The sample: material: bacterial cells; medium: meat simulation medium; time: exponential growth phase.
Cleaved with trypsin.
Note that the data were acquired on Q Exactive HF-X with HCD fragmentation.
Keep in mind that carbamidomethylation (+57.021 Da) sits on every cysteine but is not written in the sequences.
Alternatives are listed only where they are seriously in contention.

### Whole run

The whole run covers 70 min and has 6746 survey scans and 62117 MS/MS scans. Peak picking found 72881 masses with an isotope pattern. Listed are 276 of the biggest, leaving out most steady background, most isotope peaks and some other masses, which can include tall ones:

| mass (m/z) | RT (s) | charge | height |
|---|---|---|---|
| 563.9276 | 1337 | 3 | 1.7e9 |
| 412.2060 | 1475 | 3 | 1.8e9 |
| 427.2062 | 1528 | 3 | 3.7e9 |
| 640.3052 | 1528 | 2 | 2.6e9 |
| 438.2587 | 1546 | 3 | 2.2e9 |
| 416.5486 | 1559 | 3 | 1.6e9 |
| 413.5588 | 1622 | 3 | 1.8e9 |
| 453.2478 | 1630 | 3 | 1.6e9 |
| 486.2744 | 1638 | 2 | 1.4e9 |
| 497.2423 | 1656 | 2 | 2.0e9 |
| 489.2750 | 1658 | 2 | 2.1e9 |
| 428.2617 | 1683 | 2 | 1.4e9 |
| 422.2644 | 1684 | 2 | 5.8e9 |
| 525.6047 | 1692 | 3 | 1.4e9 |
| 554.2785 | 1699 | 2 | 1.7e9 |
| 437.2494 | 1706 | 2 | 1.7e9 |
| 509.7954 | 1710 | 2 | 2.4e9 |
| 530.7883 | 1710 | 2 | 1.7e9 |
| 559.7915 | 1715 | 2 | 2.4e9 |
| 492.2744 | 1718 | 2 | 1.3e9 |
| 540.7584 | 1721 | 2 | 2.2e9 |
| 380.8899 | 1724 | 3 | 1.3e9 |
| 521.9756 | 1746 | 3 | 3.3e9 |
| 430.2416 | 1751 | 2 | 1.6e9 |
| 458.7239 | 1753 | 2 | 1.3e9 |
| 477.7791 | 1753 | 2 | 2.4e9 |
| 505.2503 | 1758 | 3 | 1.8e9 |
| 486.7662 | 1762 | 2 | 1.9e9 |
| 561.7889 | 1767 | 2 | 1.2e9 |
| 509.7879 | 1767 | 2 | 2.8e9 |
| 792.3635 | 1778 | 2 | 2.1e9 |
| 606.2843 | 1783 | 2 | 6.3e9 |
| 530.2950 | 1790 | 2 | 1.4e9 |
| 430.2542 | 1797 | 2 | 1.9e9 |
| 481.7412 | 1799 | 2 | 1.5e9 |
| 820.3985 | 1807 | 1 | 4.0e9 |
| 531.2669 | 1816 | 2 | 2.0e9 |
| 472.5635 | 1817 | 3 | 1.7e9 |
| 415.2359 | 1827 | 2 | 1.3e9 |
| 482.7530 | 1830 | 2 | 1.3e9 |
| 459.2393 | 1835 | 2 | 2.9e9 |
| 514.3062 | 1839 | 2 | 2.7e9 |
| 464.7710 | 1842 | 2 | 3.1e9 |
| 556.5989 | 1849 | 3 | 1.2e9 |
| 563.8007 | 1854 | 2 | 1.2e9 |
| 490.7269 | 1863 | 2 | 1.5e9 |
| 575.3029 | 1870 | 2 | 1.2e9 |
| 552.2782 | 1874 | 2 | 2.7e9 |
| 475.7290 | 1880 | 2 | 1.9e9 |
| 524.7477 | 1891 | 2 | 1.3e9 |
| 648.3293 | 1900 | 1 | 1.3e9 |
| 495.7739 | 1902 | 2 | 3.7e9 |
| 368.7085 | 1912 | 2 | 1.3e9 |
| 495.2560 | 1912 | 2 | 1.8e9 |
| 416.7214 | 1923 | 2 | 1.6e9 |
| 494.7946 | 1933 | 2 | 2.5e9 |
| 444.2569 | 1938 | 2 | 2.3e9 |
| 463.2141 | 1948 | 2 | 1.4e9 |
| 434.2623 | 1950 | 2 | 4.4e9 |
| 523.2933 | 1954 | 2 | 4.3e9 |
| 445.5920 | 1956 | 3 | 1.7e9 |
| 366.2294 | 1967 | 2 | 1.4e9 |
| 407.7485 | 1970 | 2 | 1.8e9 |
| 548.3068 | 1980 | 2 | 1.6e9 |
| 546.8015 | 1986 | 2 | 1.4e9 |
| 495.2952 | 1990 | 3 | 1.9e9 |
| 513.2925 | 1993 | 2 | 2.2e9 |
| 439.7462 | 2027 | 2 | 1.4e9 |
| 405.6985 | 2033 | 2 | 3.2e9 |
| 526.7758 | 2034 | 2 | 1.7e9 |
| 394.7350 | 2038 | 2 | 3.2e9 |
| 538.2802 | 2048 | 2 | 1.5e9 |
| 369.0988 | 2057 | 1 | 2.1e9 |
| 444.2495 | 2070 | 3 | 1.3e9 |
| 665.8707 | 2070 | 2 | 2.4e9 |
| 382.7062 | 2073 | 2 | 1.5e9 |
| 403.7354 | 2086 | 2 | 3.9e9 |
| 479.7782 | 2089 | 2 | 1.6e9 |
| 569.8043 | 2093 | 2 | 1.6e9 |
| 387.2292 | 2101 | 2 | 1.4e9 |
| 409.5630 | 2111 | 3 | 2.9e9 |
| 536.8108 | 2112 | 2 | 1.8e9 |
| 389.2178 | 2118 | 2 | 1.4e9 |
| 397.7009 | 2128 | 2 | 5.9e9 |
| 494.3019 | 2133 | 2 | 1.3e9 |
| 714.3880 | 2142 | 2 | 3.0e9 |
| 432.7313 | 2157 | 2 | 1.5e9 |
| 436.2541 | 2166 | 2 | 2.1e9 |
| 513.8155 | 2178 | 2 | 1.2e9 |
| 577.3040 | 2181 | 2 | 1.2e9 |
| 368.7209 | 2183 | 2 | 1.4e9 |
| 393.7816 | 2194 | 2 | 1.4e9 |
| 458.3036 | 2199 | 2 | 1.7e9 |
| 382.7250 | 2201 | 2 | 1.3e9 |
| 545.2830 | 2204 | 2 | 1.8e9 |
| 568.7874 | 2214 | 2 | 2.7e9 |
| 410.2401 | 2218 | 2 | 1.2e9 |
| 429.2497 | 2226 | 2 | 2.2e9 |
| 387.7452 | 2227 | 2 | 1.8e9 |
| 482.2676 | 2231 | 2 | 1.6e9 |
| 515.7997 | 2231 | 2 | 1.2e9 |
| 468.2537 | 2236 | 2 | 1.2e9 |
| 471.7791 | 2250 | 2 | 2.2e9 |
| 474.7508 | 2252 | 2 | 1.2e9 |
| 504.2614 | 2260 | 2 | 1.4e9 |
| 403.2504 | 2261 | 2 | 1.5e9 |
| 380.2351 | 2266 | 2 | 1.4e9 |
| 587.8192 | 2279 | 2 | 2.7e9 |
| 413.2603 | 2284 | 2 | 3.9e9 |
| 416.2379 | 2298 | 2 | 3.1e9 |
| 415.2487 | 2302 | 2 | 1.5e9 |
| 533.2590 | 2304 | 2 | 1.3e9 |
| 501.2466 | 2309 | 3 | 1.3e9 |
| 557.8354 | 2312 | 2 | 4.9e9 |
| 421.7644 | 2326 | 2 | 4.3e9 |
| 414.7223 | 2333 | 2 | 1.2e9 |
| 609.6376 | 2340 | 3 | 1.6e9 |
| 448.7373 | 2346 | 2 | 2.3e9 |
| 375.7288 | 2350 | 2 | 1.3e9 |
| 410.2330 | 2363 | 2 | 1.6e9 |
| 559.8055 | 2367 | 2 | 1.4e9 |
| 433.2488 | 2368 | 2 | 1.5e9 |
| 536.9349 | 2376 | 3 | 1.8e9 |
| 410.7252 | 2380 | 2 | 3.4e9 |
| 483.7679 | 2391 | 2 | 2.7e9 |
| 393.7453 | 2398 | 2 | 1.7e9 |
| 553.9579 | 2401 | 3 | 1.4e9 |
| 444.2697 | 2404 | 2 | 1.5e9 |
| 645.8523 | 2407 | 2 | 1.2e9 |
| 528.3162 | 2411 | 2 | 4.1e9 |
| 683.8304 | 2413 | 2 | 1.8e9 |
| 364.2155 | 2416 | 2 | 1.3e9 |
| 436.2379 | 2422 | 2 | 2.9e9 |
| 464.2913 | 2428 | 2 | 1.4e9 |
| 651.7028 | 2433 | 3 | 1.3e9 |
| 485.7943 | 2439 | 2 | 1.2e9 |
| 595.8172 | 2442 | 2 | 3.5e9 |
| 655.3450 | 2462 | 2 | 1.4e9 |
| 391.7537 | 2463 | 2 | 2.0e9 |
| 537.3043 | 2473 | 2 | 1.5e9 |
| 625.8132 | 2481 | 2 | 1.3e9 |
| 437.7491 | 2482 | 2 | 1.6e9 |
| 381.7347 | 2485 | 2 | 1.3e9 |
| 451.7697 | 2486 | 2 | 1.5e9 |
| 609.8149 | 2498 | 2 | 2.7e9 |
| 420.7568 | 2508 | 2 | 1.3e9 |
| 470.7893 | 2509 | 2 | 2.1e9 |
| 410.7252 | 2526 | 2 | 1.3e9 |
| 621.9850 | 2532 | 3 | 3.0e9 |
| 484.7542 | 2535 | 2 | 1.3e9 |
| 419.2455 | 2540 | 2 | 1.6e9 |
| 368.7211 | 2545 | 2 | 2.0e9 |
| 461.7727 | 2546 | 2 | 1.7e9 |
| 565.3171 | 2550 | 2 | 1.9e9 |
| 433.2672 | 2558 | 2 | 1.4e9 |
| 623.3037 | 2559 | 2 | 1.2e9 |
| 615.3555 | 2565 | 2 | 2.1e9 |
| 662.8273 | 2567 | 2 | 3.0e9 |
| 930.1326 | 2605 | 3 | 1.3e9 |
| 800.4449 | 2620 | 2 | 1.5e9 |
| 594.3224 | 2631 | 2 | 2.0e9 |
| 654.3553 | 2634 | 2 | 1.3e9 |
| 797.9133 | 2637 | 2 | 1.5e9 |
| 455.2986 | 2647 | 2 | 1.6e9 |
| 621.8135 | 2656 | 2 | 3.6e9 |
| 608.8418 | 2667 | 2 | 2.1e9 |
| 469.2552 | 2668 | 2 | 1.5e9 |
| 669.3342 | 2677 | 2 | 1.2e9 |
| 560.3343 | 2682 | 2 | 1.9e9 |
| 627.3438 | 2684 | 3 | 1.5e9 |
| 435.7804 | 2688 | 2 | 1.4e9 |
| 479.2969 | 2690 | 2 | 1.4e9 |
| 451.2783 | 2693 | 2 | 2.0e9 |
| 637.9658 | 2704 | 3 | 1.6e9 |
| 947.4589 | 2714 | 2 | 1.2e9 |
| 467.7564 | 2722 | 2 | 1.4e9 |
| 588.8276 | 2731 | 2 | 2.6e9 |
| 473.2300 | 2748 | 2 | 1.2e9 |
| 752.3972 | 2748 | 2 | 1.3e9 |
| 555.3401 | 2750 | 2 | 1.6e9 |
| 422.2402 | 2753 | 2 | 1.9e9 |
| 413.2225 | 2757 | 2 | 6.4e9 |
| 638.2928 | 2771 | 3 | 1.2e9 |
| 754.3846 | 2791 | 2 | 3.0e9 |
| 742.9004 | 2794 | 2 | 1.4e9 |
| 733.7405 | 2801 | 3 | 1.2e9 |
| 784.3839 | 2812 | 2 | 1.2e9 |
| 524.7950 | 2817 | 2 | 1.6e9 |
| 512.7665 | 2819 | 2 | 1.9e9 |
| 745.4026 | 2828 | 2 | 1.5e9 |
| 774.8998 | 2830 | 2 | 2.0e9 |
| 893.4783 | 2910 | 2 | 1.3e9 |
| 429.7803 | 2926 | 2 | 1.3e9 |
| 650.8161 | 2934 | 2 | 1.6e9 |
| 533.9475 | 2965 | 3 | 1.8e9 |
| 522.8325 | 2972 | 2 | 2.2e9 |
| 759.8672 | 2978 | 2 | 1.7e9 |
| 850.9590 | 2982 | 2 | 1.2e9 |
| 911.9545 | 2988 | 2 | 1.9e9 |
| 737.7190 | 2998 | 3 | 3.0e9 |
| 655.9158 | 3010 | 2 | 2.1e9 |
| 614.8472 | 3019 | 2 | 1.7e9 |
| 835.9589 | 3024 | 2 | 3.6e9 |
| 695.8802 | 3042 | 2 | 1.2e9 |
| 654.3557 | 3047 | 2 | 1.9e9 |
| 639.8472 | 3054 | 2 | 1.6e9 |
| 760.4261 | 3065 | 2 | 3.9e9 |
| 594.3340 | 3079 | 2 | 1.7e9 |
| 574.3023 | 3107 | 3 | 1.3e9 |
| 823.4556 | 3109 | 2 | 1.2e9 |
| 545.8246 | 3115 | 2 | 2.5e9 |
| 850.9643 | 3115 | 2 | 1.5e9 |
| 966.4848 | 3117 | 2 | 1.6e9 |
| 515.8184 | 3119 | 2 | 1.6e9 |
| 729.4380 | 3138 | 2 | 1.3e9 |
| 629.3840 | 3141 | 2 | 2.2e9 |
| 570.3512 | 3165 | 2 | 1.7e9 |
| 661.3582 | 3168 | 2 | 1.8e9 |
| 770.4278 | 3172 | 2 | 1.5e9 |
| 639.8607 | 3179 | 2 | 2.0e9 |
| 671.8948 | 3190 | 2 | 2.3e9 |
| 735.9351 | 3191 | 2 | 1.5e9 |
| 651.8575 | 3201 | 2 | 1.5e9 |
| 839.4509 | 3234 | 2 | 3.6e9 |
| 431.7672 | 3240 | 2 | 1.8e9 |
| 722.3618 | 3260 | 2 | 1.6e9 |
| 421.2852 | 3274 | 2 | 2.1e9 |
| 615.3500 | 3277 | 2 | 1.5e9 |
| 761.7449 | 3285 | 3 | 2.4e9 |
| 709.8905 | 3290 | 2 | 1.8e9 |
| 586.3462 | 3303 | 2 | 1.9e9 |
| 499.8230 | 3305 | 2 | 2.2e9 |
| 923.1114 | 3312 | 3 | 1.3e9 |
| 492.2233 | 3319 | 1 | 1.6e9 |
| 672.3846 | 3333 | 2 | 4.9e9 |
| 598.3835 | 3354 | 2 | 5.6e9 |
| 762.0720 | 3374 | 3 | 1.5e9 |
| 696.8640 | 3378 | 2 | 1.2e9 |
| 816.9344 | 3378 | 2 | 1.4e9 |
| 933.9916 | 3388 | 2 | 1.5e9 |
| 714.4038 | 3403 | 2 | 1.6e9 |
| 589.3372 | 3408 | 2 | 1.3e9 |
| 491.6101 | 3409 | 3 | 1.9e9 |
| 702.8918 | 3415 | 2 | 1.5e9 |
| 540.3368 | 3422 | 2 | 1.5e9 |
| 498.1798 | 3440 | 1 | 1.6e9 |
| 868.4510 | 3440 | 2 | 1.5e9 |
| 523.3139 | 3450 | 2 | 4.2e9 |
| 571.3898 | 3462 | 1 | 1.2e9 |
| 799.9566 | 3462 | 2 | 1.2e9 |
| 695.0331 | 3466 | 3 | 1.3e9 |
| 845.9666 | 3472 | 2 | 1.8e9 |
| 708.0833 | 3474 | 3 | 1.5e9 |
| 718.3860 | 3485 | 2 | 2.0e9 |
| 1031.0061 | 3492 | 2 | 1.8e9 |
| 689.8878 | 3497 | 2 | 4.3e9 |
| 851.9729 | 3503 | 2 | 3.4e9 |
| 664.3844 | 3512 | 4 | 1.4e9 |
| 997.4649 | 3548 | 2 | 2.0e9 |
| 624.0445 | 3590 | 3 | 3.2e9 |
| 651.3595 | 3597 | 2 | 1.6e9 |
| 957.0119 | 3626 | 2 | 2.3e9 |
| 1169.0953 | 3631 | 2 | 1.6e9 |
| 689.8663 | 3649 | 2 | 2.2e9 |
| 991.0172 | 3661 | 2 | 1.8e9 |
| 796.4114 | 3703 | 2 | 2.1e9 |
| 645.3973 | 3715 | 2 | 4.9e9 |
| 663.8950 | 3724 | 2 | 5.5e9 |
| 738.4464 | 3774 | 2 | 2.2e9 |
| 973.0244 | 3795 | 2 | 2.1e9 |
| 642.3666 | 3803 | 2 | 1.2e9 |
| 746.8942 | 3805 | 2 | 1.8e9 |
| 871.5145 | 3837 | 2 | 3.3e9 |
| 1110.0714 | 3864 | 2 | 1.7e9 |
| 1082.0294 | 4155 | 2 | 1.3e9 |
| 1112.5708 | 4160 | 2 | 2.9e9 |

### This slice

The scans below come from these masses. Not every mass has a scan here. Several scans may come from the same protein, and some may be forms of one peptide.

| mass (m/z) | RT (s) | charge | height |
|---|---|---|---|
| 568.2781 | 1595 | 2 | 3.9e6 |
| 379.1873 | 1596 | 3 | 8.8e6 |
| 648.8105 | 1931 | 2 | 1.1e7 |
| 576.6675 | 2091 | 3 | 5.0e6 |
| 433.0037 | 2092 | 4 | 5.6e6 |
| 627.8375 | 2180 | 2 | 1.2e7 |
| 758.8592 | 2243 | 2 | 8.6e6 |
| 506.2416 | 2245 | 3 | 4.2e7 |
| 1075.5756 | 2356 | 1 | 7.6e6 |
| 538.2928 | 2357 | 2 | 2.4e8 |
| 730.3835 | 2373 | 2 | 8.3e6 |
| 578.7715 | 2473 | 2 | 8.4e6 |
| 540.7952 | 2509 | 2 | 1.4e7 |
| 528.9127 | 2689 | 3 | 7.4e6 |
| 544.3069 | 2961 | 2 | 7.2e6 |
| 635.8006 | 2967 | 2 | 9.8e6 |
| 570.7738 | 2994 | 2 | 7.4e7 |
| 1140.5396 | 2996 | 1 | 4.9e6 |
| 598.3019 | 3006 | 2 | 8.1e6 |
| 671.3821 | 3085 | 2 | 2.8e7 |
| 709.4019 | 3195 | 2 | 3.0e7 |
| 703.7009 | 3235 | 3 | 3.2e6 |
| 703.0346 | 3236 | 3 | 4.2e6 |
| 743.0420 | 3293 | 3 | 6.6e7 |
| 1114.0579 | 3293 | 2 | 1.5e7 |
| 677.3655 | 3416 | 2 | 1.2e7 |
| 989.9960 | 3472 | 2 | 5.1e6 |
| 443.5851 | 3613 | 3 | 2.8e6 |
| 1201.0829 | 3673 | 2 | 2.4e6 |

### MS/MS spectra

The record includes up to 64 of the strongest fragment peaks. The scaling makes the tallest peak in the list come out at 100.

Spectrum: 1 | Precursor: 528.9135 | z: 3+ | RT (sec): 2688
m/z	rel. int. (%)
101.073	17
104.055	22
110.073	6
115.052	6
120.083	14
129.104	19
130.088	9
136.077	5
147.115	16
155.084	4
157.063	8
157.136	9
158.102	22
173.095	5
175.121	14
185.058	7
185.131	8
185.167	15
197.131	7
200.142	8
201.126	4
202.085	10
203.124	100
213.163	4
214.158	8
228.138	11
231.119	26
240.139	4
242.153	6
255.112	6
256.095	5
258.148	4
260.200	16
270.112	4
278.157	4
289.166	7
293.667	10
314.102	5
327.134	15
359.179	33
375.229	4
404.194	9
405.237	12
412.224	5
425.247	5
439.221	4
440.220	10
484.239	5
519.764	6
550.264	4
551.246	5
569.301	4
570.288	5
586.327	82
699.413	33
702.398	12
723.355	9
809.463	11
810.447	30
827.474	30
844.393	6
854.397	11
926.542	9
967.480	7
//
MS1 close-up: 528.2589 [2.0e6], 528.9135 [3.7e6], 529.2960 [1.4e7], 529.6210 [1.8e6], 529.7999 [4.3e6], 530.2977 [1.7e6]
Likeliest peptide: SNEDTAIMHFYEK [0.99]
Fragment annotation:
- 104.055: imm(M)
- 110.073: imm(H)
- 120.083: imm(F)
- 129.104: y1-H2O
- 130.088: y1-NH3
- 136.077: imm(Y)
- 147.115: y1
- 185.058: b2-NH3
- 202.085: b2
- 258.148: y2-H2O
- 314.102: b3-NH3
- 439.221: y3
- 519.764: y8++
- 570.288: y9++
- 723.355: y5
- 854.397: y6
- 967.480: y7
Probable second peptide in the scan: MVQLPNDLK (2+), giving b2 231.119, y2 260.200, b3 359.179, y3 375.229, y5 586.327, y6 699.413, y7 827.474, y8 926.542

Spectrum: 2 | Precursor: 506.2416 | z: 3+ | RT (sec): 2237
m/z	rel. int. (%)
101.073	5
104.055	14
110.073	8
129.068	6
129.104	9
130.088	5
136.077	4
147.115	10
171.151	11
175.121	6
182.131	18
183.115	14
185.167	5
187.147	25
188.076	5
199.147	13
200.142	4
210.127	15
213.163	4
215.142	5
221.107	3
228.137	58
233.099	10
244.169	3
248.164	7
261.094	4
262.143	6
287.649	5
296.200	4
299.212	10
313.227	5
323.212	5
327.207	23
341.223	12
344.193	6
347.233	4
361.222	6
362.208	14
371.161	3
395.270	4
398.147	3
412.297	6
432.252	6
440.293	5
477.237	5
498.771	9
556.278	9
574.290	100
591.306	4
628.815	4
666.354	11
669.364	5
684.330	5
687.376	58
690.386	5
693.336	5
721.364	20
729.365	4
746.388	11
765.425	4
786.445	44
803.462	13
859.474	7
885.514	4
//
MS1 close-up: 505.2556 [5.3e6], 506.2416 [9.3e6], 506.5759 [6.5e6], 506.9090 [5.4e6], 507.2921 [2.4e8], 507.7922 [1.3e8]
Likeliest peptide: MEMEHINENTIR [0.90]
Fragment annotation:
- 104.055: imm(M)
- 110.073: imm(H)
- 175.121: y1
- 233.099: a2
- 261.094: b2
- 498.771: y8++
- 628.815: y10++
- 684.330: y11-H2O++
- 693.336: y11++
- 729.365: y6-NH3
- 746.388: y6
- 859.474: y7

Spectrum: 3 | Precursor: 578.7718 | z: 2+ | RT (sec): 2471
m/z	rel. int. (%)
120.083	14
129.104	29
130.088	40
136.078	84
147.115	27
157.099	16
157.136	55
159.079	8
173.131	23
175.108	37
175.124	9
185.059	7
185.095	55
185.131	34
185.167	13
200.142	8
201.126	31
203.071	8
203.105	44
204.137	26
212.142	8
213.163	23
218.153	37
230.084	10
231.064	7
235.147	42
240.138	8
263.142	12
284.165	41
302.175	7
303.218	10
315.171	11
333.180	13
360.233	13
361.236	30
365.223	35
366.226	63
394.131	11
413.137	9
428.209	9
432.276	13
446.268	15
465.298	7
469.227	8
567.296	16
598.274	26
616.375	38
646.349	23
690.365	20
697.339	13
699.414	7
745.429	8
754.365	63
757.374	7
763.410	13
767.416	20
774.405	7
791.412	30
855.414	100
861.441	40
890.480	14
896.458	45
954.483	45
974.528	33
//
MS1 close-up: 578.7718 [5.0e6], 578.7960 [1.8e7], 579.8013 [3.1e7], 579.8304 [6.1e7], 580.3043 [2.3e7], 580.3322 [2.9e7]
Likeliest peptide: DDYM[Oxidation]GIIEGK [0.99]
Fragment annotation:
- 129.104: y1-H2O
- 130.088: y1-NH3
- 136.078: imm(Y)
- 147.115: y1
- 203.071: a2
- 204.137: y2
- 231.064: b2
- 315.171: y3-H2O
- 333.180: y3
- 394.131: b3
- 446.268: y4
- 616.375: y6
- 699.414: y7-CH4SO
- 763.410: y7

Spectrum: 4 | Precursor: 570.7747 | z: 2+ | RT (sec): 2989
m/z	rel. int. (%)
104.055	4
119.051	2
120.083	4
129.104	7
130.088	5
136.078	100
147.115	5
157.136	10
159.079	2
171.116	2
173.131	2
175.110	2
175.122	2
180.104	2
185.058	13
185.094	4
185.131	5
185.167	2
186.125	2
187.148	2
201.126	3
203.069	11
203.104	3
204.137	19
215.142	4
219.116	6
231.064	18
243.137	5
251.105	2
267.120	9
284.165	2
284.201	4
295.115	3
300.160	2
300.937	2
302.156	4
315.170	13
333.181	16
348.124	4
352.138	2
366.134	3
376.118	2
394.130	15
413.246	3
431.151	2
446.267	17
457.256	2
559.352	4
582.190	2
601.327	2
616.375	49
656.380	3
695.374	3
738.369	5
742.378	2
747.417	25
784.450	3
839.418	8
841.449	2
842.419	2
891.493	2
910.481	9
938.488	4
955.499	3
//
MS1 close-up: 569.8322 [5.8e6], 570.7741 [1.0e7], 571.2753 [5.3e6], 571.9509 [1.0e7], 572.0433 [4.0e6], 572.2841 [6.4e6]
Compared with scan 3, this peptide measures about 15.99 Da lighter. The peaks in common include scan 3's b2, b3, y1, y2, y3, y4 and y6. Shifted by that mass: that scan's y7 to 747.417.
Likeliest peptide: DDYMGIIEGK [0.99]
Fragment annotation:
- 104.055: imm(M)
- 129.104: y1-H2O
- 130.088: y1-NH3
- 136.078: imm(Y)
- 147.115: y1
- 171.116: internal GI
- 186.125: y2-H2O
- 203.069: a2
- 204.137: y2
- 215.142: internal IE-CO
- 231.064: b2
- 243.137: internal IE
- 267.120: internal YM-CO
- 284.201: internal GII
- 295.115: internal YM
- 300.160: internal IEG
- 302.156: internal MGI
- 315.170: y3-H2O
- 333.181: y3
- 352.138: internal YMG
- 366.134: a3
- 376.118: b3-H2O
- 394.130: b3
- 413.246: internal GIIE
- 446.267: y4
- 559.352: y5
- 582.190: b5
- 616.375: y6
- 747.417: y7
- 910.481: y8

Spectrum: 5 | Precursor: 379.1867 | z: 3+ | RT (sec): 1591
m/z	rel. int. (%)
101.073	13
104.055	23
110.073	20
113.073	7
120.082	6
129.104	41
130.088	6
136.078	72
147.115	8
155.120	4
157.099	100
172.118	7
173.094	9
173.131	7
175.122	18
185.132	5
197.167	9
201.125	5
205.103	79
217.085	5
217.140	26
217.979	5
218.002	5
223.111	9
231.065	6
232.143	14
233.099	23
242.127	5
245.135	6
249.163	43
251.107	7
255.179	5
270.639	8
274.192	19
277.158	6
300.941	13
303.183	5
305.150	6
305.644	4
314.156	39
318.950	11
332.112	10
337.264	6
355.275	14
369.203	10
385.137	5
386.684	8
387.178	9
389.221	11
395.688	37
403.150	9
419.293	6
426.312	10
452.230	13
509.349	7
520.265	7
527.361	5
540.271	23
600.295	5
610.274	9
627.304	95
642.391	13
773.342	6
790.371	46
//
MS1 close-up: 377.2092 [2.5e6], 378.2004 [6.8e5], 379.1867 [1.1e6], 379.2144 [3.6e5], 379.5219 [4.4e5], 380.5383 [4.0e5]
Likeliest peptide: TMIYSGNHGR [0.99]
Fragment annotation:
- 104.055: imm(M)
- 110.073: imm(H)
- 136.078: imm(Y)
- 175.122: y1
- 205.103: a2
- 217.140: internal MI-CO
- 223.111: internal YS-CO
- 232.143: y2
- 233.099: b2
- 242.127: y4++
- 245.135: internal MI
- 249.163: internal IY-CO
- 251.107: internal YS
- 270.639: y5++
- 277.158: internal IY
- 305.150: y6-H2O++
- 305.644: y6-NH3++
- 314.156: y6++
- 369.203: y3
- 386.684: y7-H2O++
- 387.178: y7-NH3++
- 395.688: y7++
- 452.230: y8++
- 540.271: y5
- 610.274: y6-NH3
- 627.304: y6
- 773.342: y7-NH3
- 790.371: y7

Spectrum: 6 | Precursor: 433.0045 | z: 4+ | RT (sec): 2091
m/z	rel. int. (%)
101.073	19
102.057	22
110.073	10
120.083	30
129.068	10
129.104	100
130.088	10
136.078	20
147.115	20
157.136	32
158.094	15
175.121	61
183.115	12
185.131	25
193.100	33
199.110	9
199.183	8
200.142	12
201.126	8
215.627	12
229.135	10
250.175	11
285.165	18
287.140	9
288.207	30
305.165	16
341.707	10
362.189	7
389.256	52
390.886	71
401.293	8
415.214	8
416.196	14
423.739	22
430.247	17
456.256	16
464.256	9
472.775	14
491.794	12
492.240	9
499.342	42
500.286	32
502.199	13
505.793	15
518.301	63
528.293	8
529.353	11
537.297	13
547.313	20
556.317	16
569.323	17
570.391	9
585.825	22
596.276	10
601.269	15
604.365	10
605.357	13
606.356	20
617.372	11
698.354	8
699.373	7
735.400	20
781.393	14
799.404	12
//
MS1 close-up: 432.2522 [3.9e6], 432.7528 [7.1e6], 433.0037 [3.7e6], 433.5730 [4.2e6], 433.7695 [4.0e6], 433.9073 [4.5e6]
Likeliest peptide: IAKPSREEVTVETLR as its M+1 isotope [0.99]
Fragment annotation:
- 102.057: imm(E)
- 157.136: a2
- 158.094: y1-NH3
- 175.121: y1
- 185.131: b2
- 288.207: y2
- 389.256: y3
- 456.256: b8++
- 500.286: y4-H2O
- 505.793: b9++
- 518.301: y4
- 547.313: b10-H2O++
- 556.317: b10++
- 617.372: y5
- 698.354: internal PSREEV

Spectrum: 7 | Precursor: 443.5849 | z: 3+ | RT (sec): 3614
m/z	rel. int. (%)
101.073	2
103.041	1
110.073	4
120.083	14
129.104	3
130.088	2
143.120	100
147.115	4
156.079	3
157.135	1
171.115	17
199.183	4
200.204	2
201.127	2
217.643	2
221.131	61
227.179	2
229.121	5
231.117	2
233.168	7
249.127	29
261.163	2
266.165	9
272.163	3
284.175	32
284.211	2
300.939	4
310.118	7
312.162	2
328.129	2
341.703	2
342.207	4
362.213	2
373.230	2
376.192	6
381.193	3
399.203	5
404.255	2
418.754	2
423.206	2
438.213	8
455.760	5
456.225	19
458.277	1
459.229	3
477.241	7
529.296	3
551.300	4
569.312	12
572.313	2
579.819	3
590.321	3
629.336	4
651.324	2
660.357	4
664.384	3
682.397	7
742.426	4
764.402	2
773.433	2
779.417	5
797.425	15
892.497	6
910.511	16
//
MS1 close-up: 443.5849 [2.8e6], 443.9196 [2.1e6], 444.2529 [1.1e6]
Likeliest peptide: GITFLDLLGN[Deamidated]HK [0.99]
Fragment annotation:
- 110.073: imm(H)
- 120.083: imm(F)
- 129.104: y1-H2O
- 130.088: y1-NH3
- 143.120: a2
- 147.115: y1
- 171.115: b2
- 199.183: internal LL-CO
- 201.127: internal LD-CO
- 221.131: internal TF-CO
- 227.179: internal LL
- 229.121: internal LD
- 231.117: internal TF-H2O
- 233.168: internal FL-CO
- 249.127: internal TF
- 261.163: internal FL
- 266.165: y2-H2O
- 272.163: b3
- 284.175: y2
- 310.118: internal GN[Deamidated]H
- 341.703: y6++
- 342.207: internal LDL
- 362.213: internal ITF
- 376.192: internal FLD
- 381.193: y3-H2O
- 399.203: y3
- 423.206: internal LGN[Deamidated]H
- 438.213: y4-H2O
- 455.760: y8++
- 456.225: y4
- 477.241: internal TFLD
- 529.296: y9++
- 569.312: y5
- 579.819: y10++
- 629.336: b6-H2O
- 682.397: y6
- 742.426: b7-H2O
- 779.417: y7-H2O
- 797.425: y7
- 892.497: y8-H2O
- 910.511: y8

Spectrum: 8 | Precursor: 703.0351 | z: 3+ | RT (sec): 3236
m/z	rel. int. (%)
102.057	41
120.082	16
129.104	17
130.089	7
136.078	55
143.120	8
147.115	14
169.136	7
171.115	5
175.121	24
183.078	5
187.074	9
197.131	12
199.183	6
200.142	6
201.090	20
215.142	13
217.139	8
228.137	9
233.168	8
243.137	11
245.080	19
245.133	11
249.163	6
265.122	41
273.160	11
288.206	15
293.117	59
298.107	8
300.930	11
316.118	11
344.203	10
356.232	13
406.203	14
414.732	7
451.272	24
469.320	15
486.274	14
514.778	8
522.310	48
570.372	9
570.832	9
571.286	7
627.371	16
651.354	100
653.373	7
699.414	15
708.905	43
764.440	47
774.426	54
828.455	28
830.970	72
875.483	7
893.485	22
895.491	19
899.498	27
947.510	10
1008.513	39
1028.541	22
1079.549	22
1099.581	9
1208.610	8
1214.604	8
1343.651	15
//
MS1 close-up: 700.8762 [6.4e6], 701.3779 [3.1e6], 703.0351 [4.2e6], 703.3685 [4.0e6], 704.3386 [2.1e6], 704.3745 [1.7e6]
Likeliest peptide: KQVLTEEAEADEIEAYLR [0.99]
Fragment annotation:
- 102.057: imm(E)
- 120.082: b2-H2O++
- 136.078: imm(Y)
- 175.121: y1
- 183.078: internal EA-H2O
- 187.074: internal AD
- 197.131: internal LT-H2O
- 200.142: internal QV-CO
- 201.090: internal EA
- 215.142: internal LT
- 228.137: internal QV
- 243.137: internal EI
- 245.080: internal DE
- 288.206: y2
- 298.107: internal EAD-H2O
- 316.118: internal EAD
- 356.232: b3
- 414.732: b7++
- 451.272: y3
- 469.320: b4
- 514.778: b9++
- 522.310: y4
- 570.372: b5
- 651.354: y5
- 699.414: b6
- 764.440: y6
- 828.455: b7
- 875.483: y7-H2O
- 893.485: y7
- 899.498: b8
- 1008.513: y8
- 1028.541: b9
- 1079.549: y9
- 1099.581: b10
- 1214.604: b11
- 1343.651: b12

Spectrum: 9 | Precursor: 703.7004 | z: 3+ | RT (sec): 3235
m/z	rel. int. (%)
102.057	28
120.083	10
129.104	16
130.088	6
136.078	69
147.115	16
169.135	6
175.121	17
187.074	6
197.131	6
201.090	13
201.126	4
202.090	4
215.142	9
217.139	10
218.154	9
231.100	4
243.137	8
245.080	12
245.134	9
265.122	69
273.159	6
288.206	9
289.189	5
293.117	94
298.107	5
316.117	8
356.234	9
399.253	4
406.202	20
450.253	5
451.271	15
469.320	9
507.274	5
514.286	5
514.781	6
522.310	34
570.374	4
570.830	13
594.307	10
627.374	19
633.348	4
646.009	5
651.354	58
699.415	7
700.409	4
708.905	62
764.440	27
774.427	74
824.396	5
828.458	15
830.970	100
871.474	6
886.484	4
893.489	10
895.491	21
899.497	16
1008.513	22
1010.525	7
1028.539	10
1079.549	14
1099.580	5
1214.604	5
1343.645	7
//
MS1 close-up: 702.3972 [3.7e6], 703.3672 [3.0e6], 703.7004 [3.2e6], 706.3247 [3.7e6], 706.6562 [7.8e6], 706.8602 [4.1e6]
Likeliest peptide: KQVLTEEAEADEIEAYLR as its M+2 isotope [0.99]
Fragment annotation:
- 102.057: imm(E)
- 120.083: b2-H2O++
- 136.078: imm(Y)
- 175.121: y1
- 288.206: y2
- 298.107: internal EAD-H2O
- 316.117: internal EAD
- 356.234: b3
- 450.253: b8++
- 451.271: y3
- 469.320: b4
- 522.310: y4
- 570.374: b5
- 633.348: y5-H2O
- 651.354: y5
- 699.415: b6
- 764.440: y6
- 828.458: b7
- 893.489: y7
- 899.497: b8
- 1008.513: y8
- 1010.525: b9-H2O
- 1028.539: b9
- 1079.549: y9
- 1099.580: b10
- 1214.604: b11
- 1343.645: b12

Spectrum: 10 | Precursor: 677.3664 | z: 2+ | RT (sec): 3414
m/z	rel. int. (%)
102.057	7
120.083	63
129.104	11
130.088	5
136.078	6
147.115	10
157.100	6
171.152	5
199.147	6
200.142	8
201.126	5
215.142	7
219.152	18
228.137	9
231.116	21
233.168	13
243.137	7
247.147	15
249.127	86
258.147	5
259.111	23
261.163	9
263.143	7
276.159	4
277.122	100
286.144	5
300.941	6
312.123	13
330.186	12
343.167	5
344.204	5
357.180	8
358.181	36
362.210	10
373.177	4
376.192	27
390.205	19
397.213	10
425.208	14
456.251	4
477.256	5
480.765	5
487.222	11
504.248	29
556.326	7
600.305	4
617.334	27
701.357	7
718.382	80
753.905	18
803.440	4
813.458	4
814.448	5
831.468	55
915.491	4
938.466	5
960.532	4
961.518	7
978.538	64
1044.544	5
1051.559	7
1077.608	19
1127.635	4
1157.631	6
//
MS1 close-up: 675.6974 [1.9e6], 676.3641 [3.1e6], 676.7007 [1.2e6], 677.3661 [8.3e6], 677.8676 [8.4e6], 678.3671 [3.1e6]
Likeliest peptide: EFVFLTLNNEK [0.99]
Fragment annotation:
- 102.057: a1
- 120.083: imm(F)
- 129.104: y1-H2O
- 130.088: y1-NH3
- 147.115: y1
- 200.142: internal LN-CO
- 215.142: internal LT
- 219.152: internal FV-CO
- 228.137: internal LN
- 233.168: internal FL-CO
- 247.147: internal FV
- 249.127: a2
- 258.147: y2-H2O
- 259.111: b2-H2O
- 261.163: internal FL
- 276.159: y2
- 277.122: b2
- 344.204: internal FLT-H2O
- 358.181: b3-H2O
- 362.210: internal FLT
- 373.177: y3-NH3
- 376.192: b3
- 390.205: y3
- 480.765: y8-H2O++
- 487.222: y4-NH3
- 504.248: y4
- 600.305: y5-NH3
- 617.334: y5
- 701.357: y6-NH3
- 718.382: y6
- 813.458: y7-H2O
- 814.448: y7-NH3
- 831.468: y7
- 960.532: y8-H2O
- 961.518: y8-NH3
- 978.538: y8
- 1077.608: y9

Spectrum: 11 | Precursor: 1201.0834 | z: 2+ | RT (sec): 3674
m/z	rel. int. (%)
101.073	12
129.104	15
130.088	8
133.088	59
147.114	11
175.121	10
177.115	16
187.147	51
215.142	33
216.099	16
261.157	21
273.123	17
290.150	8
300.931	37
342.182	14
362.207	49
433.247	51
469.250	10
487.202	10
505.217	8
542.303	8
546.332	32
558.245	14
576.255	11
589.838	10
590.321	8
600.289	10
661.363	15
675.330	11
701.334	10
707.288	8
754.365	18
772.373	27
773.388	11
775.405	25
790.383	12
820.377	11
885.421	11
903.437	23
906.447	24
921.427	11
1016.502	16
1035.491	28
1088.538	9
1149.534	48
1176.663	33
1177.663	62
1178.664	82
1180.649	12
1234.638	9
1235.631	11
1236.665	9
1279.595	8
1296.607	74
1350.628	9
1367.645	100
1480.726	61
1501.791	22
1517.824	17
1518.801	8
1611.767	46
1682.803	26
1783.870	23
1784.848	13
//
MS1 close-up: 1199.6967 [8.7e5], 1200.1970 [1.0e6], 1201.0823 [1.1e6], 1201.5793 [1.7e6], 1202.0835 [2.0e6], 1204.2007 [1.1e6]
Likeliest peptide: TISQGMTAMLAFNEMNDLATNK [0.99]
Fragment annotation:
- 101.073: imm(Q)
- 129.104: y1-H2O
- 130.088: y1-NH3
- 147.114: y1
- 187.147: a2
- 215.142: b2
- 216.099: internal SQ
- 261.157: y2
- 273.123: internal SQG
- 362.207: y3
- 433.247: y4
- 469.250: b5-H2O
- 546.332: y5
- 600.289: b6-H2O
- 661.363: y6
- 701.334: b7-H2O
- 772.373: b8-H2O
- 775.405: y7
- 790.383: b8
- 906.447: y8
- 921.427: b9
- 1016.502: b10-H2O
- 1035.491: y9
- 1088.538: b11-NH3
- 1149.534: y10
- 1279.595: y11-NH3
- 1296.607: y11
- 1350.628: y12-NH3
- 1367.645: y12
- 1480.726: y13
- 1611.767: y14
- 1682.803: y15
- 1783.870: y16

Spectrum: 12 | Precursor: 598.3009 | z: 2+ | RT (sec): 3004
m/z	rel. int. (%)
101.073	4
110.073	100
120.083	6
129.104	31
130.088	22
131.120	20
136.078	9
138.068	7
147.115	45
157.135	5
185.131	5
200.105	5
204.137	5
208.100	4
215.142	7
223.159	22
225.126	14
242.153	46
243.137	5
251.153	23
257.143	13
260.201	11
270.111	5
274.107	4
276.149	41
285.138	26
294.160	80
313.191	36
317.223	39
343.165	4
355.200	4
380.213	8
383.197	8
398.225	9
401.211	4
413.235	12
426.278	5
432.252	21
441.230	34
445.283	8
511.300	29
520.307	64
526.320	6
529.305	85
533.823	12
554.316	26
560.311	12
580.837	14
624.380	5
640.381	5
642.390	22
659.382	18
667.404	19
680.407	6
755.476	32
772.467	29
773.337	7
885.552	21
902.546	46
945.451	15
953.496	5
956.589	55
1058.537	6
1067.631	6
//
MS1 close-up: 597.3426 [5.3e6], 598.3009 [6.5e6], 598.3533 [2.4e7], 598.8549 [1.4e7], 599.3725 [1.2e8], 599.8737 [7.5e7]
Likeliest peptide: HLFMEDYLK [0.99]
Fragment annotation:
- 110.073: imm(H)
- 120.083: imm(F)
- 129.104: y1-H2O
- 130.088: y1-NH3
- 136.078: imm(Y)
- 147.115: y1
- 223.159: a2
- 251.153: b2
- 260.201: y2
- 380.213: b3-H2O
- 398.225: b3
- 773.337: b6
- 945.451: y7
- 1058.537: y8

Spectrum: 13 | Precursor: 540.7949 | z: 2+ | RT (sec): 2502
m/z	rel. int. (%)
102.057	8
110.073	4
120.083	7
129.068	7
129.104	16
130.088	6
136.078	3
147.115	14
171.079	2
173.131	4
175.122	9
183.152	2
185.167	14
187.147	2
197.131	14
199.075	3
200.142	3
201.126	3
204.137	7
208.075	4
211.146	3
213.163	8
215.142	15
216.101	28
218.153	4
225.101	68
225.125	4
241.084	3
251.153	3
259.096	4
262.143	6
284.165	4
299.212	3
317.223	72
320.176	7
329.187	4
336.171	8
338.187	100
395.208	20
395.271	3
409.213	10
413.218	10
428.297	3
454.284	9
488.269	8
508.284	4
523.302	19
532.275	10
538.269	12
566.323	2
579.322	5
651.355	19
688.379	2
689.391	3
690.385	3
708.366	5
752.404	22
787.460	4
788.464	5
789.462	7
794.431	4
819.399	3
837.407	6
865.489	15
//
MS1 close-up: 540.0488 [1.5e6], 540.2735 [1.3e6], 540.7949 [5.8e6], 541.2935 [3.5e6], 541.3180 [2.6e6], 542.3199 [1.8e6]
Likeliest peptide: TNLTLAEYR [0.99]
Fragment annotation:
- 102.057: imm(E)
- 136.078: imm(Y)
- 175.122: y1
- 199.075: b2-NH3
- 216.101: b2
- 320.176: y2-H2O
- 329.187: b3
- 338.187: y2
- 538.269: y4
- 651.355: y5
- 752.404: y6
- 865.489: y7

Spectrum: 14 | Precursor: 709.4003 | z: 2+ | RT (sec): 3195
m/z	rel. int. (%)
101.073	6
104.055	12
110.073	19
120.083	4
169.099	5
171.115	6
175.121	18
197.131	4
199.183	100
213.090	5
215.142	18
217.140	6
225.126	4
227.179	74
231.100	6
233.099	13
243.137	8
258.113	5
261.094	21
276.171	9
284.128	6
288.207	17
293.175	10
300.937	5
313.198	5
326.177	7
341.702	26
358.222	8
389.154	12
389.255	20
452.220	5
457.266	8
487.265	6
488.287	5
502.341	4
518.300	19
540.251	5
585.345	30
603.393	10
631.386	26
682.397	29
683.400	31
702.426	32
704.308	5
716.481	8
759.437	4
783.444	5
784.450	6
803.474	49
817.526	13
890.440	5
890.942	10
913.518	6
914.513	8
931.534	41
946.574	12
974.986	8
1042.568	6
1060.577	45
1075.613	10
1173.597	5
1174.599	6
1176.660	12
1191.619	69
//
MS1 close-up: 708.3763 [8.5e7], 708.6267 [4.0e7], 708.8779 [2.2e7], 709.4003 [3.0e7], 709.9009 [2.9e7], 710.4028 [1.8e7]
Likeliest peptide: LIMEQTALELTR [0.99]
Fragment annotation:
- 101.073: imm(Q)
- 104.055: imm(M)
- 175.121: y1
- 197.131: internal LT-H2O
- 199.183: a2
- 215.142: internal LT
- 227.179: b2
- 233.099: internal ME-CO
- 258.113: internal EQ
- 261.094: internal ME
- 276.171: y2
- 358.222: b3
- 389.154: internal MEQ
- 389.255: y3
- 457.266: y8-H2O++
- 487.265: b4
- 518.300: y4
- 631.386: y5
- 702.426: y6
- 803.474: y7
- 913.518: y8-H2O
- 914.513: y8-NH3
- 931.534: y8
- 1042.568: y9-H2O
- 1060.577: y9
- 1174.599: y10-NH3
- 1191.619: y10
Probable second peptide in the scan: ELTEETLTLTIR (2+), giving b2 243.137, y2 288.207, y4 502.341, y5 603.393, y6 716.481, y7 817.526, y8 946.574, y9 1075.613, y10 1176.660

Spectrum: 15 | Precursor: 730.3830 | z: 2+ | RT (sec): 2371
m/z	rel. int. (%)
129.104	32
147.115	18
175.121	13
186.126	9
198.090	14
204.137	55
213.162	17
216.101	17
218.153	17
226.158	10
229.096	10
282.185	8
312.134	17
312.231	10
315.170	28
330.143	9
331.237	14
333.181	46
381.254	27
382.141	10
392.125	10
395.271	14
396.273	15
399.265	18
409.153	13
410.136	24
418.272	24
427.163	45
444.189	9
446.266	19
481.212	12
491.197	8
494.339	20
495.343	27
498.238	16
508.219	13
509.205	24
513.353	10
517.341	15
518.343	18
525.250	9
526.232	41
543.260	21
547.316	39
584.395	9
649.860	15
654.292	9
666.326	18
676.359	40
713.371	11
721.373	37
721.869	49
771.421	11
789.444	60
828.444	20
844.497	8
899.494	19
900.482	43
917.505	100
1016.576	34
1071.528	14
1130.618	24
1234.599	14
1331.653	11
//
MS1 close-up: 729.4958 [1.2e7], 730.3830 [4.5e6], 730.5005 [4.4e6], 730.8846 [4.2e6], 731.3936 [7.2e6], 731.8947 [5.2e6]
Likeliest peptide: GGTNNVQLETIEGK [0.99]
Fragment annotation:
- 129.104: y1-H2O
- 147.115: y1
- 186.126: y2-H2O
- 198.090: b3-H2O
- 204.137: y2
- 216.101: b3
- 229.096: internal NN
- 312.134: b4-H2O
- 315.170: y3-H2O
- 330.143: b4
- 333.181: y3
- 427.163: b5-NH3
- 444.189: b5
- 446.266: y4
- 525.250: b6-H2O
- 526.232: b6-NH3
- 543.260: b6
- 547.316: y5
- 654.292: b7-NH3
- 676.359: y6
- 721.373: prec-H2O++
- 721.869: prec-NH3++
- 789.444: y7
- 899.494: y8-H2O
- 900.482: y8-NH3
- 917.505: y8
- 1016.576: y9
- 1130.618: y10

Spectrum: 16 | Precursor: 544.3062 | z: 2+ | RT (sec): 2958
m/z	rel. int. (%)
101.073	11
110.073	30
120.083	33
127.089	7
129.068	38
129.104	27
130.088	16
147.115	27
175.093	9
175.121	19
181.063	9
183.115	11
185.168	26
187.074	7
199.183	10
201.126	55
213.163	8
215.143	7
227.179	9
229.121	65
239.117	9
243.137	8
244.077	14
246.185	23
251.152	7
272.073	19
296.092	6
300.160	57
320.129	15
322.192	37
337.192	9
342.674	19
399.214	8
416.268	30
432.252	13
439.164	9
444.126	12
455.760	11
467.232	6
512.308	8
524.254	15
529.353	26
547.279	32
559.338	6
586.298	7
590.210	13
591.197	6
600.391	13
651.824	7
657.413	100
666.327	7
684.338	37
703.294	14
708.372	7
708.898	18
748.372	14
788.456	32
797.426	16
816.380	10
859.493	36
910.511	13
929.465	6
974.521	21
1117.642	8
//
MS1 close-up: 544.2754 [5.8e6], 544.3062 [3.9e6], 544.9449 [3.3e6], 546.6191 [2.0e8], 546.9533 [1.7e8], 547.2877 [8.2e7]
Likeliest peptide: LDAMGAIGIAR [0.99]
Fragment annotation:
- 175.121: y1
- 201.126: a2
- 229.121: b2
- 300.160: b3
- 416.268: y4
- 529.353: y5
- 600.391: y6
- 657.413: y7
- 788.456: y8
- 859.493: y9
- 974.521: y10

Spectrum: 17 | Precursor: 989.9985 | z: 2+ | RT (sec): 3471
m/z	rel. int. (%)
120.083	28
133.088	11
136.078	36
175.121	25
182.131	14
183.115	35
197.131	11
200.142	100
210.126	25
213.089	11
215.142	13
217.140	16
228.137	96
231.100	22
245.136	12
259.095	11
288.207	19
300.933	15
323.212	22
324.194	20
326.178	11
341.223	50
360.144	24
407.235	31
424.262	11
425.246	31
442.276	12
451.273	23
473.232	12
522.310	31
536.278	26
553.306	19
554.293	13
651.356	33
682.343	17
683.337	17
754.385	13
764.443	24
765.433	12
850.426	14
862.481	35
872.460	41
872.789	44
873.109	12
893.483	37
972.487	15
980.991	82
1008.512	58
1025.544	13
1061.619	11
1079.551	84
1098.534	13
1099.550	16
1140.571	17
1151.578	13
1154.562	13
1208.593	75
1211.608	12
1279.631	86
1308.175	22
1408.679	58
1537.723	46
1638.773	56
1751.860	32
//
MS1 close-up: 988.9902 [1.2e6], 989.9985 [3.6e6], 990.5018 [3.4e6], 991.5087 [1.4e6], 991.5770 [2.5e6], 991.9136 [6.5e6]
Against scan 8, this peptide measures about 128.10 Da lighter. Recurring here: scan 8's y2, y3, y4, y5, y6, y7, y8 and y9. Moved by the same mass: that scan's b3 to 228.137 (b2 here), b4 to 341.223 (b3 here), b5 to 442.276 (b4 here).
Likeliest peptide: QVLTEEAEADEIEAYLR [0.99]
Fragment annotation:
- 136.078: imm(Y)
- 175.121: y1
- 197.131: internal LT-H2O
- 200.142: a2
- 210.126: b2-H2O
- 213.089: internal TE-H2O
- 215.142: internal LT
- 228.137: b2
- 231.100: internal TE
- 259.095: internal EE
- 288.207: y2
- 323.212: b3-H2O
- 324.194: b3-NH3
- 341.223: b3
- 360.144: internal TEE
- 424.262: b4-H2O
- 425.246: b4-NH3
- 442.276: b4
- 451.273: y3
- 473.232: internal LTEE
- 522.310: y4
- 553.306: b5-H2O
- 554.293: b5-NH3
- 651.356: y5
- 683.337: b6-NH3
- 764.443: y6
- 893.483: y7
- 980.991: prec-H2O++
- 1008.512: y8
- 1079.551: y9
- 1208.593: y10
- 1279.631: y11
- 1408.679: y12
- 1537.723: y13
- 1638.773: y14
- 1751.860: y15

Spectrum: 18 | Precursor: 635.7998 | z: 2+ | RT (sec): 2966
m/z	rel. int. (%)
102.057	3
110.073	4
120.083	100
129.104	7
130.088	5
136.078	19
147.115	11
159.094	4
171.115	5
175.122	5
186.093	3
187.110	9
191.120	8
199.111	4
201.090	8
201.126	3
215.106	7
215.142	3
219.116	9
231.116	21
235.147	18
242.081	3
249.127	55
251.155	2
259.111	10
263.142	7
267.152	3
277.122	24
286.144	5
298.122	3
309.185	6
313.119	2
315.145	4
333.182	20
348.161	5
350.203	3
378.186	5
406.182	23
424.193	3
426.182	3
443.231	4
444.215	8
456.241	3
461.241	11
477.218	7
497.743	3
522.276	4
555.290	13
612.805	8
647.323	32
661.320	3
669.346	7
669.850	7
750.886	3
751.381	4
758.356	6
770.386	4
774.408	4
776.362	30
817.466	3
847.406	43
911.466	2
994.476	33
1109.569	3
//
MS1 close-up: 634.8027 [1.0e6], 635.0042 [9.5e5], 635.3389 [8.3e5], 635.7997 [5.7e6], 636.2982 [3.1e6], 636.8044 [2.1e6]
Likeliest peptide: EFFAEWQGEK [0.99]
Fragment annotation:
- 102.057: a1
- 120.083: imm(F)
- 129.104: y1-H2O
- 130.088: y1-NH3
- 147.115: y1
- 159.094: imm(W)
- 191.120: internal FA-CO
- 201.090: internal AE
- 219.116: internal FA
- 249.127: a2
- 259.111: b2-H2O
- 277.122: b2
- 333.182: y3
- 348.161: internal FAE
- 406.182: b3-H2O
- 424.193: b3
- 443.231: y4-H2O
- 444.215: y4-NH3
- 461.241: y4
- 477.218: b4-H2O
- 497.743: y8++
- 647.323: y5
- 758.356: y6-H2O
- 776.362: y6
- 847.406: y7
- 994.476: y8

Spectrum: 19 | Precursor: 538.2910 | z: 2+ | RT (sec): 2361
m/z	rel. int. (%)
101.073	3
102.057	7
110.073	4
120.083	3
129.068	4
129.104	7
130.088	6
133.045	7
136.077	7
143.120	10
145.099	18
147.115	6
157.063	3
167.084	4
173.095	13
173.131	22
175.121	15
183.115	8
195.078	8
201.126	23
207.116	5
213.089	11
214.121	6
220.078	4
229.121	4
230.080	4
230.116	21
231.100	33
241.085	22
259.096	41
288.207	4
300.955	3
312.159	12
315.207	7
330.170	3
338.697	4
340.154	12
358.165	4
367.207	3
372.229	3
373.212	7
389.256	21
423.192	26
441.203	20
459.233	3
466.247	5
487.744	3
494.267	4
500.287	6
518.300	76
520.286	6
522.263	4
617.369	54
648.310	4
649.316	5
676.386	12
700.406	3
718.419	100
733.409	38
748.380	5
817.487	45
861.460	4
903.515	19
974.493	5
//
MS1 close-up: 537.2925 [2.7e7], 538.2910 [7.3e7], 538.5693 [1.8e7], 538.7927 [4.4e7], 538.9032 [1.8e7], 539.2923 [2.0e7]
Likeliest peptide: EEVTVETLR [0.99]
Fragment annotation:
- 102.057: a1
- 173.131: internal VT-CO
- 175.121: y1
- 183.115: internal VT-H2O
- 201.126: internal VT
- 229.121: internal EV
- 231.100: a2
- 241.085: b2-H2O
- 259.096: b2
- 288.207: y2
- 330.170: a3
- 340.154: b3-H2O
- 358.165: b3
- 372.229: y3-NH3
- 389.256: y3
- 441.203: b4-H2O
- 500.287: y4-H2O
- 518.300: y4
- 617.369: y5
- 700.406: y6-H2O
- 718.419: y6
- 817.487: y7
Probable second peptide in the scan: TAGIGPIYQR (2+), giving b2 173.095, b3 230.116, y3 466.247, y5 676.386, y6 733.409, y8 903.515

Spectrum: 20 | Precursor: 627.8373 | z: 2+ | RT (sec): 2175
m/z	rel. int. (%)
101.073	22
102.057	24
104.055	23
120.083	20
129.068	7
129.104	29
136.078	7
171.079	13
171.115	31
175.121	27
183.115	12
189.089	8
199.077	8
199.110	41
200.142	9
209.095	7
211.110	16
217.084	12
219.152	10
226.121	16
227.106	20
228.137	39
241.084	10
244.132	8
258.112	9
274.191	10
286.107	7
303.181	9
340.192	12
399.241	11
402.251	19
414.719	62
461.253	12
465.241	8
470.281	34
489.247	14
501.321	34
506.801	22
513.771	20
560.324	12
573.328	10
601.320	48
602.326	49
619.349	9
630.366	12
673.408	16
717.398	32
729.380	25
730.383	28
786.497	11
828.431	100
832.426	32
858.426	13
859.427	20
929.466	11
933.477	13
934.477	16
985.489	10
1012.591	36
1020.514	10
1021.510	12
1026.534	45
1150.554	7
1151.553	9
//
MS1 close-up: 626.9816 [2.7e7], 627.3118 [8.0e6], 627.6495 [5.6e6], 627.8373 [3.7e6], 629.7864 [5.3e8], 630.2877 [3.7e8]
Likeliest peptide: LNPTPEIGEQR as its M+1 isotope [0.99]
Fragment annotation:
- 101.073: imm(Q)
- 102.057: imm(E)
- 175.121: y1
- 200.142: a2
- 211.110: b2-NH3
- 228.137: b2
- 303.181: y2
- 340.192: internal PEI
- 414.719: y7++
- 465.241: y8++
- 489.247: y4
- 513.771: y9++
- 828.431: y7
- 933.477: b9-H2O
- 934.477: b9-H2O M+1
- 1026.534: y9

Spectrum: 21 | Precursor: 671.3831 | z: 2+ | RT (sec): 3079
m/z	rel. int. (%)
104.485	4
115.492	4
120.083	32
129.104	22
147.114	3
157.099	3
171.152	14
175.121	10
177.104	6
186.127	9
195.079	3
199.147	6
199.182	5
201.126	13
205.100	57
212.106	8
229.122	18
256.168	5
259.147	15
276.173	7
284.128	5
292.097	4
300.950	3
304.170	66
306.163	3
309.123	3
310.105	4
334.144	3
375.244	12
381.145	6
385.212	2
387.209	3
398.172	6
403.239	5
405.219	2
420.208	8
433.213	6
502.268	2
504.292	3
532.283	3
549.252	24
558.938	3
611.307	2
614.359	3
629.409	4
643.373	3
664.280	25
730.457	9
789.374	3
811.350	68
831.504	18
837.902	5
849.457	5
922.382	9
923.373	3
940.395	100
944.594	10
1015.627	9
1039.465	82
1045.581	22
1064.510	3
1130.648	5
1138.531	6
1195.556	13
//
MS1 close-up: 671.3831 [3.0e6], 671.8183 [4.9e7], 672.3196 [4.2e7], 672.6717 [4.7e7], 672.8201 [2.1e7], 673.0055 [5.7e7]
Likeliest peptide: NPDALTTEIVLR [0.90]
Fragment annotation:
- 175.121: y1
- 195.079: b2-NH3
- 212.106: b2
- 309.123: b3-H2O
- 310.105: b3-NH3
- 381.145: b4-NH3
- 398.172: b4
- 614.359: y11++
- 629.409: y5
- 730.457: y6
- 831.504: y7
- 944.594: y8
- 1015.627: y9
- 1130.648: y10
Probable second peptide in the scan: FGVVEFDENMR (2+), giving b2 205.100, b3 304.170, y2 306.163, b4 403.239, y3 420.208, b5 532.283, y4 549.252, y5 664.280, y6 811.350, y7 940.395, y8 1039.465, y9 1138.531, y10 1195.556

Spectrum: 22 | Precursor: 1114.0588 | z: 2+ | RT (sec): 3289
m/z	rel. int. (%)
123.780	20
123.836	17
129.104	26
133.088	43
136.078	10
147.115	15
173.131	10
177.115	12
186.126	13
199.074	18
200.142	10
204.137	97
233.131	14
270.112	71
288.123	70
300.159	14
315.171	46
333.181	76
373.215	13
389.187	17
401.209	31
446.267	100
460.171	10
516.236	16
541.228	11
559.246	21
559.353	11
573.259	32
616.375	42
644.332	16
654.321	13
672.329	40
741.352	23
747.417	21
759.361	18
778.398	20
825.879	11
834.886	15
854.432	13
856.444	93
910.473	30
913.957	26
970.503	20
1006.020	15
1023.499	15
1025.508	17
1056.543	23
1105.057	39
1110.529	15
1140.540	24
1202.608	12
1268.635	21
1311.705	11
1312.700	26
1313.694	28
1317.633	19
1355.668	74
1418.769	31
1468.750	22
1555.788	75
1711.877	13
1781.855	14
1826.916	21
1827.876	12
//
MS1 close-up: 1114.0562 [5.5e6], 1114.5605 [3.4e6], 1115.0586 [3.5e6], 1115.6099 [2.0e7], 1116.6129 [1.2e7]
Compared with scan 4, the neutral mass is about 1086.57 Da heavier. The peaks in common include scan 4's y1, y2, y3, y4, y5, y6 and y7. Shifted by that mass: scan 4's b2 to 1317.633 (b13 here).
Likeliest peptide: DTAIDGVSISKDDYMGIIEGK [0.99]
Fragment annotation:
- 129.104: y1-H2O
- 136.078: imm(Y)
- 147.115: y1
- 186.126: y2-H2O
- 199.074: b2-H2O
- 204.137: y2
- 270.112: b3-H2O
- 288.123: b3
- 300.159: internal AID
- 315.171: y3-H2O
- 333.181: y3
- 373.215: a4
- 401.209: b4
- 446.267: y4
- 516.236: b5
- 559.353: y5
- 573.259: b6
- 616.375: y6
- 644.332: a7
- 654.321: b7-H2O
- 672.329: b7
- 741.352: b8-H2O
- 747.417: y7
- 759.361: b8
- 778.398: y14++
- 825.879: b16-H2O++
- 834.886: b16++
- 854.432: b9-H2O
- 856.444: y16++
- 913.957: y17++
- 970.503: y18++
- 1006.020: y19++
- 1025.508: y9
- 1056.543: y20++
- 1105.057: prec-H2O++
- 1140.540: y10
- 1202.608: b12
- 1268.635: y11
- 1317.633: b13
- 1355.668: y12
- 1468.750: y13
- 1555.788: y14
- 1711.877: y16
- 1781.855: b17
- 1826.916: y17

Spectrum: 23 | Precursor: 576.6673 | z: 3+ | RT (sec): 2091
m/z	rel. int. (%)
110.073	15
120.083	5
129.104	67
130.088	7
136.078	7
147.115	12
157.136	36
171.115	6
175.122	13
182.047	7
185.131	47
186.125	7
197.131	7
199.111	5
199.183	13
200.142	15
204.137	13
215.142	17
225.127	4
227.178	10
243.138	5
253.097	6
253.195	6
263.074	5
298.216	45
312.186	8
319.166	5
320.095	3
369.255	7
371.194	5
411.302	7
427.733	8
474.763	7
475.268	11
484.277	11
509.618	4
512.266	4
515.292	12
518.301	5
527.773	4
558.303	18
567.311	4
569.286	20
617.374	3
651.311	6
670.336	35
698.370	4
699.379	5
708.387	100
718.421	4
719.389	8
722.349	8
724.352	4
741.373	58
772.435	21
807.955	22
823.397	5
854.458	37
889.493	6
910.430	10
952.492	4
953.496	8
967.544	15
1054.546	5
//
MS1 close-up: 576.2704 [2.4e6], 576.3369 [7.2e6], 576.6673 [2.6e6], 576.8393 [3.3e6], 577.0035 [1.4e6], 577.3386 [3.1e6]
Compared with scan 19, the neutral mass is about 652.41 Da heavier. Recurring here: that scan's y1, y4, y5 and y6.
Likeliest peptide: IAKPSREEVTVETLR [0.99]
Fragment annotation:
- 157.136: a2
- 175.122: y1
- 185.131: b2
- 186.125: y3-H2O++
- 197.131: b4-NH3++
- 515.292: y13+++
- 518.301: y4
- 617.374: y5
- 699.379: y12-H2O++
- 708.387: y12++
- 718.421: y6
- 772.435: y13++
- 807.955: y14++
Probable second peptide in the scan: AIIIATGAEHR (2+), giving b3 298.216, b4 411.302, y4 512.266, y5 569.286, y6 670.336, y7 741.373, y8 854.458, y9 967.544

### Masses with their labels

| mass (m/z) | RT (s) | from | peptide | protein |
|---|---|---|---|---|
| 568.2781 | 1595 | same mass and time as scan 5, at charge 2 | TMIYSGNHGR | HD domain-containing protein (A0A5F0MS25) |
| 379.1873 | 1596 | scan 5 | TMIYSGNHGR | HD domain-containing protein (A0A5F0MS25) |
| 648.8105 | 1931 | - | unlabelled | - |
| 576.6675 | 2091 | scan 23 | IAKPSREEVTVETLR | DhaL domain-containing protein (A0A2R8A0M3) |
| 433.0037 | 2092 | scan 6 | IAKPSREEVTVETLR as its M+1 isotope | DhaL domain-containing protein (A0A2R8A0M3) |
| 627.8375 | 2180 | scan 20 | LNPTPEIGEQR as its M+1 isotope | HD domain-containing protein (A0A5F0MS25) |
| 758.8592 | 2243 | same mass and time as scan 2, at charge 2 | MEMEHINENTIR | mecA |
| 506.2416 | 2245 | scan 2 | MEMEHINENTIR | mecA |
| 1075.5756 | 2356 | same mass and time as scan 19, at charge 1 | EEVTVETLR | DhaL domain-containing protein (A0A2R8A0M3) |
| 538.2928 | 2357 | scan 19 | EEVTVETLR | DhaL domain-containing protein (A0A2R8A0M3) |
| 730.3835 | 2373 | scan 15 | GGTNNVQLETIEGK | HD domain-containing protein (A0A5F0MS25) |
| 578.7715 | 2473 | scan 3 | DDYM[Oxidation]GIIEGK | DhaL domain-containing protein (A0A2R8A0M3) |
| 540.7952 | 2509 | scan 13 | TNLTLAEYR | HD domain-containing protein (A0A5F0MS25) |
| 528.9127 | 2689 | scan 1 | SNEDTAIMHFYEK | HD domain-containing protein (A0A5F0MS25) |
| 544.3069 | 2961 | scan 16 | LDAMGAIGIAR | HD domain-containing protein (A0A5F0MS25) |
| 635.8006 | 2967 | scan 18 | EFFAEWQGEK | HD domain-containing protein (A0A5F0MS25) |
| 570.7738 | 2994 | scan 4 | DDYMGIIEGK | DhaL domain-containing protein (A0A2R8A0M3) |
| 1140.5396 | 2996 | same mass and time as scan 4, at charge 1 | DDYMGIIEGK | DhaL domain-containing protein (A0A2R8A0M3) |
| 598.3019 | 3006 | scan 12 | HLFMEDYLK | HD domain-containing protein (A0A5F0MS25) |
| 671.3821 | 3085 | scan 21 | NPDALTTEIVLR | mecA |
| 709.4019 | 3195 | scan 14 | LIMEQTALELTR | mecA |
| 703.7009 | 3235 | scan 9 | KQVLTEEAEADEIEAYLR as its M+2 isotope | mecA |
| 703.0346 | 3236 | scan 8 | KQVLTEEAEADEIEAYLR | mecA |
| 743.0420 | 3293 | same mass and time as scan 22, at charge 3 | DTAIDGVSISKDDYMGIIEGK | DhaL domain-containing protein (A0A2R8A0M3) |
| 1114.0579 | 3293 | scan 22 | DTAIDGVSISKDDYMGIIEGK | DhaL domain-containing protein (A0A2R8A0M3) |
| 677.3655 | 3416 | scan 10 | EFVFLTLNNEK | HD domain-containing protein (A0A5F0MS25) |
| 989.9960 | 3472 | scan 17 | QVLTEEAEADEIEAYLR | mecA |
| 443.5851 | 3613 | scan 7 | GITFLDLLGN[Deamidated]HK | mecA |
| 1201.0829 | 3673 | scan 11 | TISQGMTAMLAFNEMNDLATNK | DhaL domain-containing protein (A0A2R8A0M3) |

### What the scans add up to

- Scans 1, 5, 10, 12, 13, 15, 16, 18 and 20: 9 peptides of HD domain-containing protein (CKN69_10995, A0A5F0MS25). These scans cover residues 14-24, 69-79, 108-121, 129-149, 160-181 and 202-220 of its 220 residues.
- Scans 2, 7, 8, 9, 14, 17 and 21: 6 peptides of Adapter protein MecA (mecA, A0A2R7ZZA9). These scans cover residues 1-12, 24-35, 105-134 and 207-218 of its 222 residues.
- Scans 3, 4, 6, 11, 19, 22 and 23: 5 peptides of DhaL domain-containing protein (CKN69_10815, A0A2R8A0M3). These scans cover residues 422-443, 464-484 and 487-501 of its 557 residues.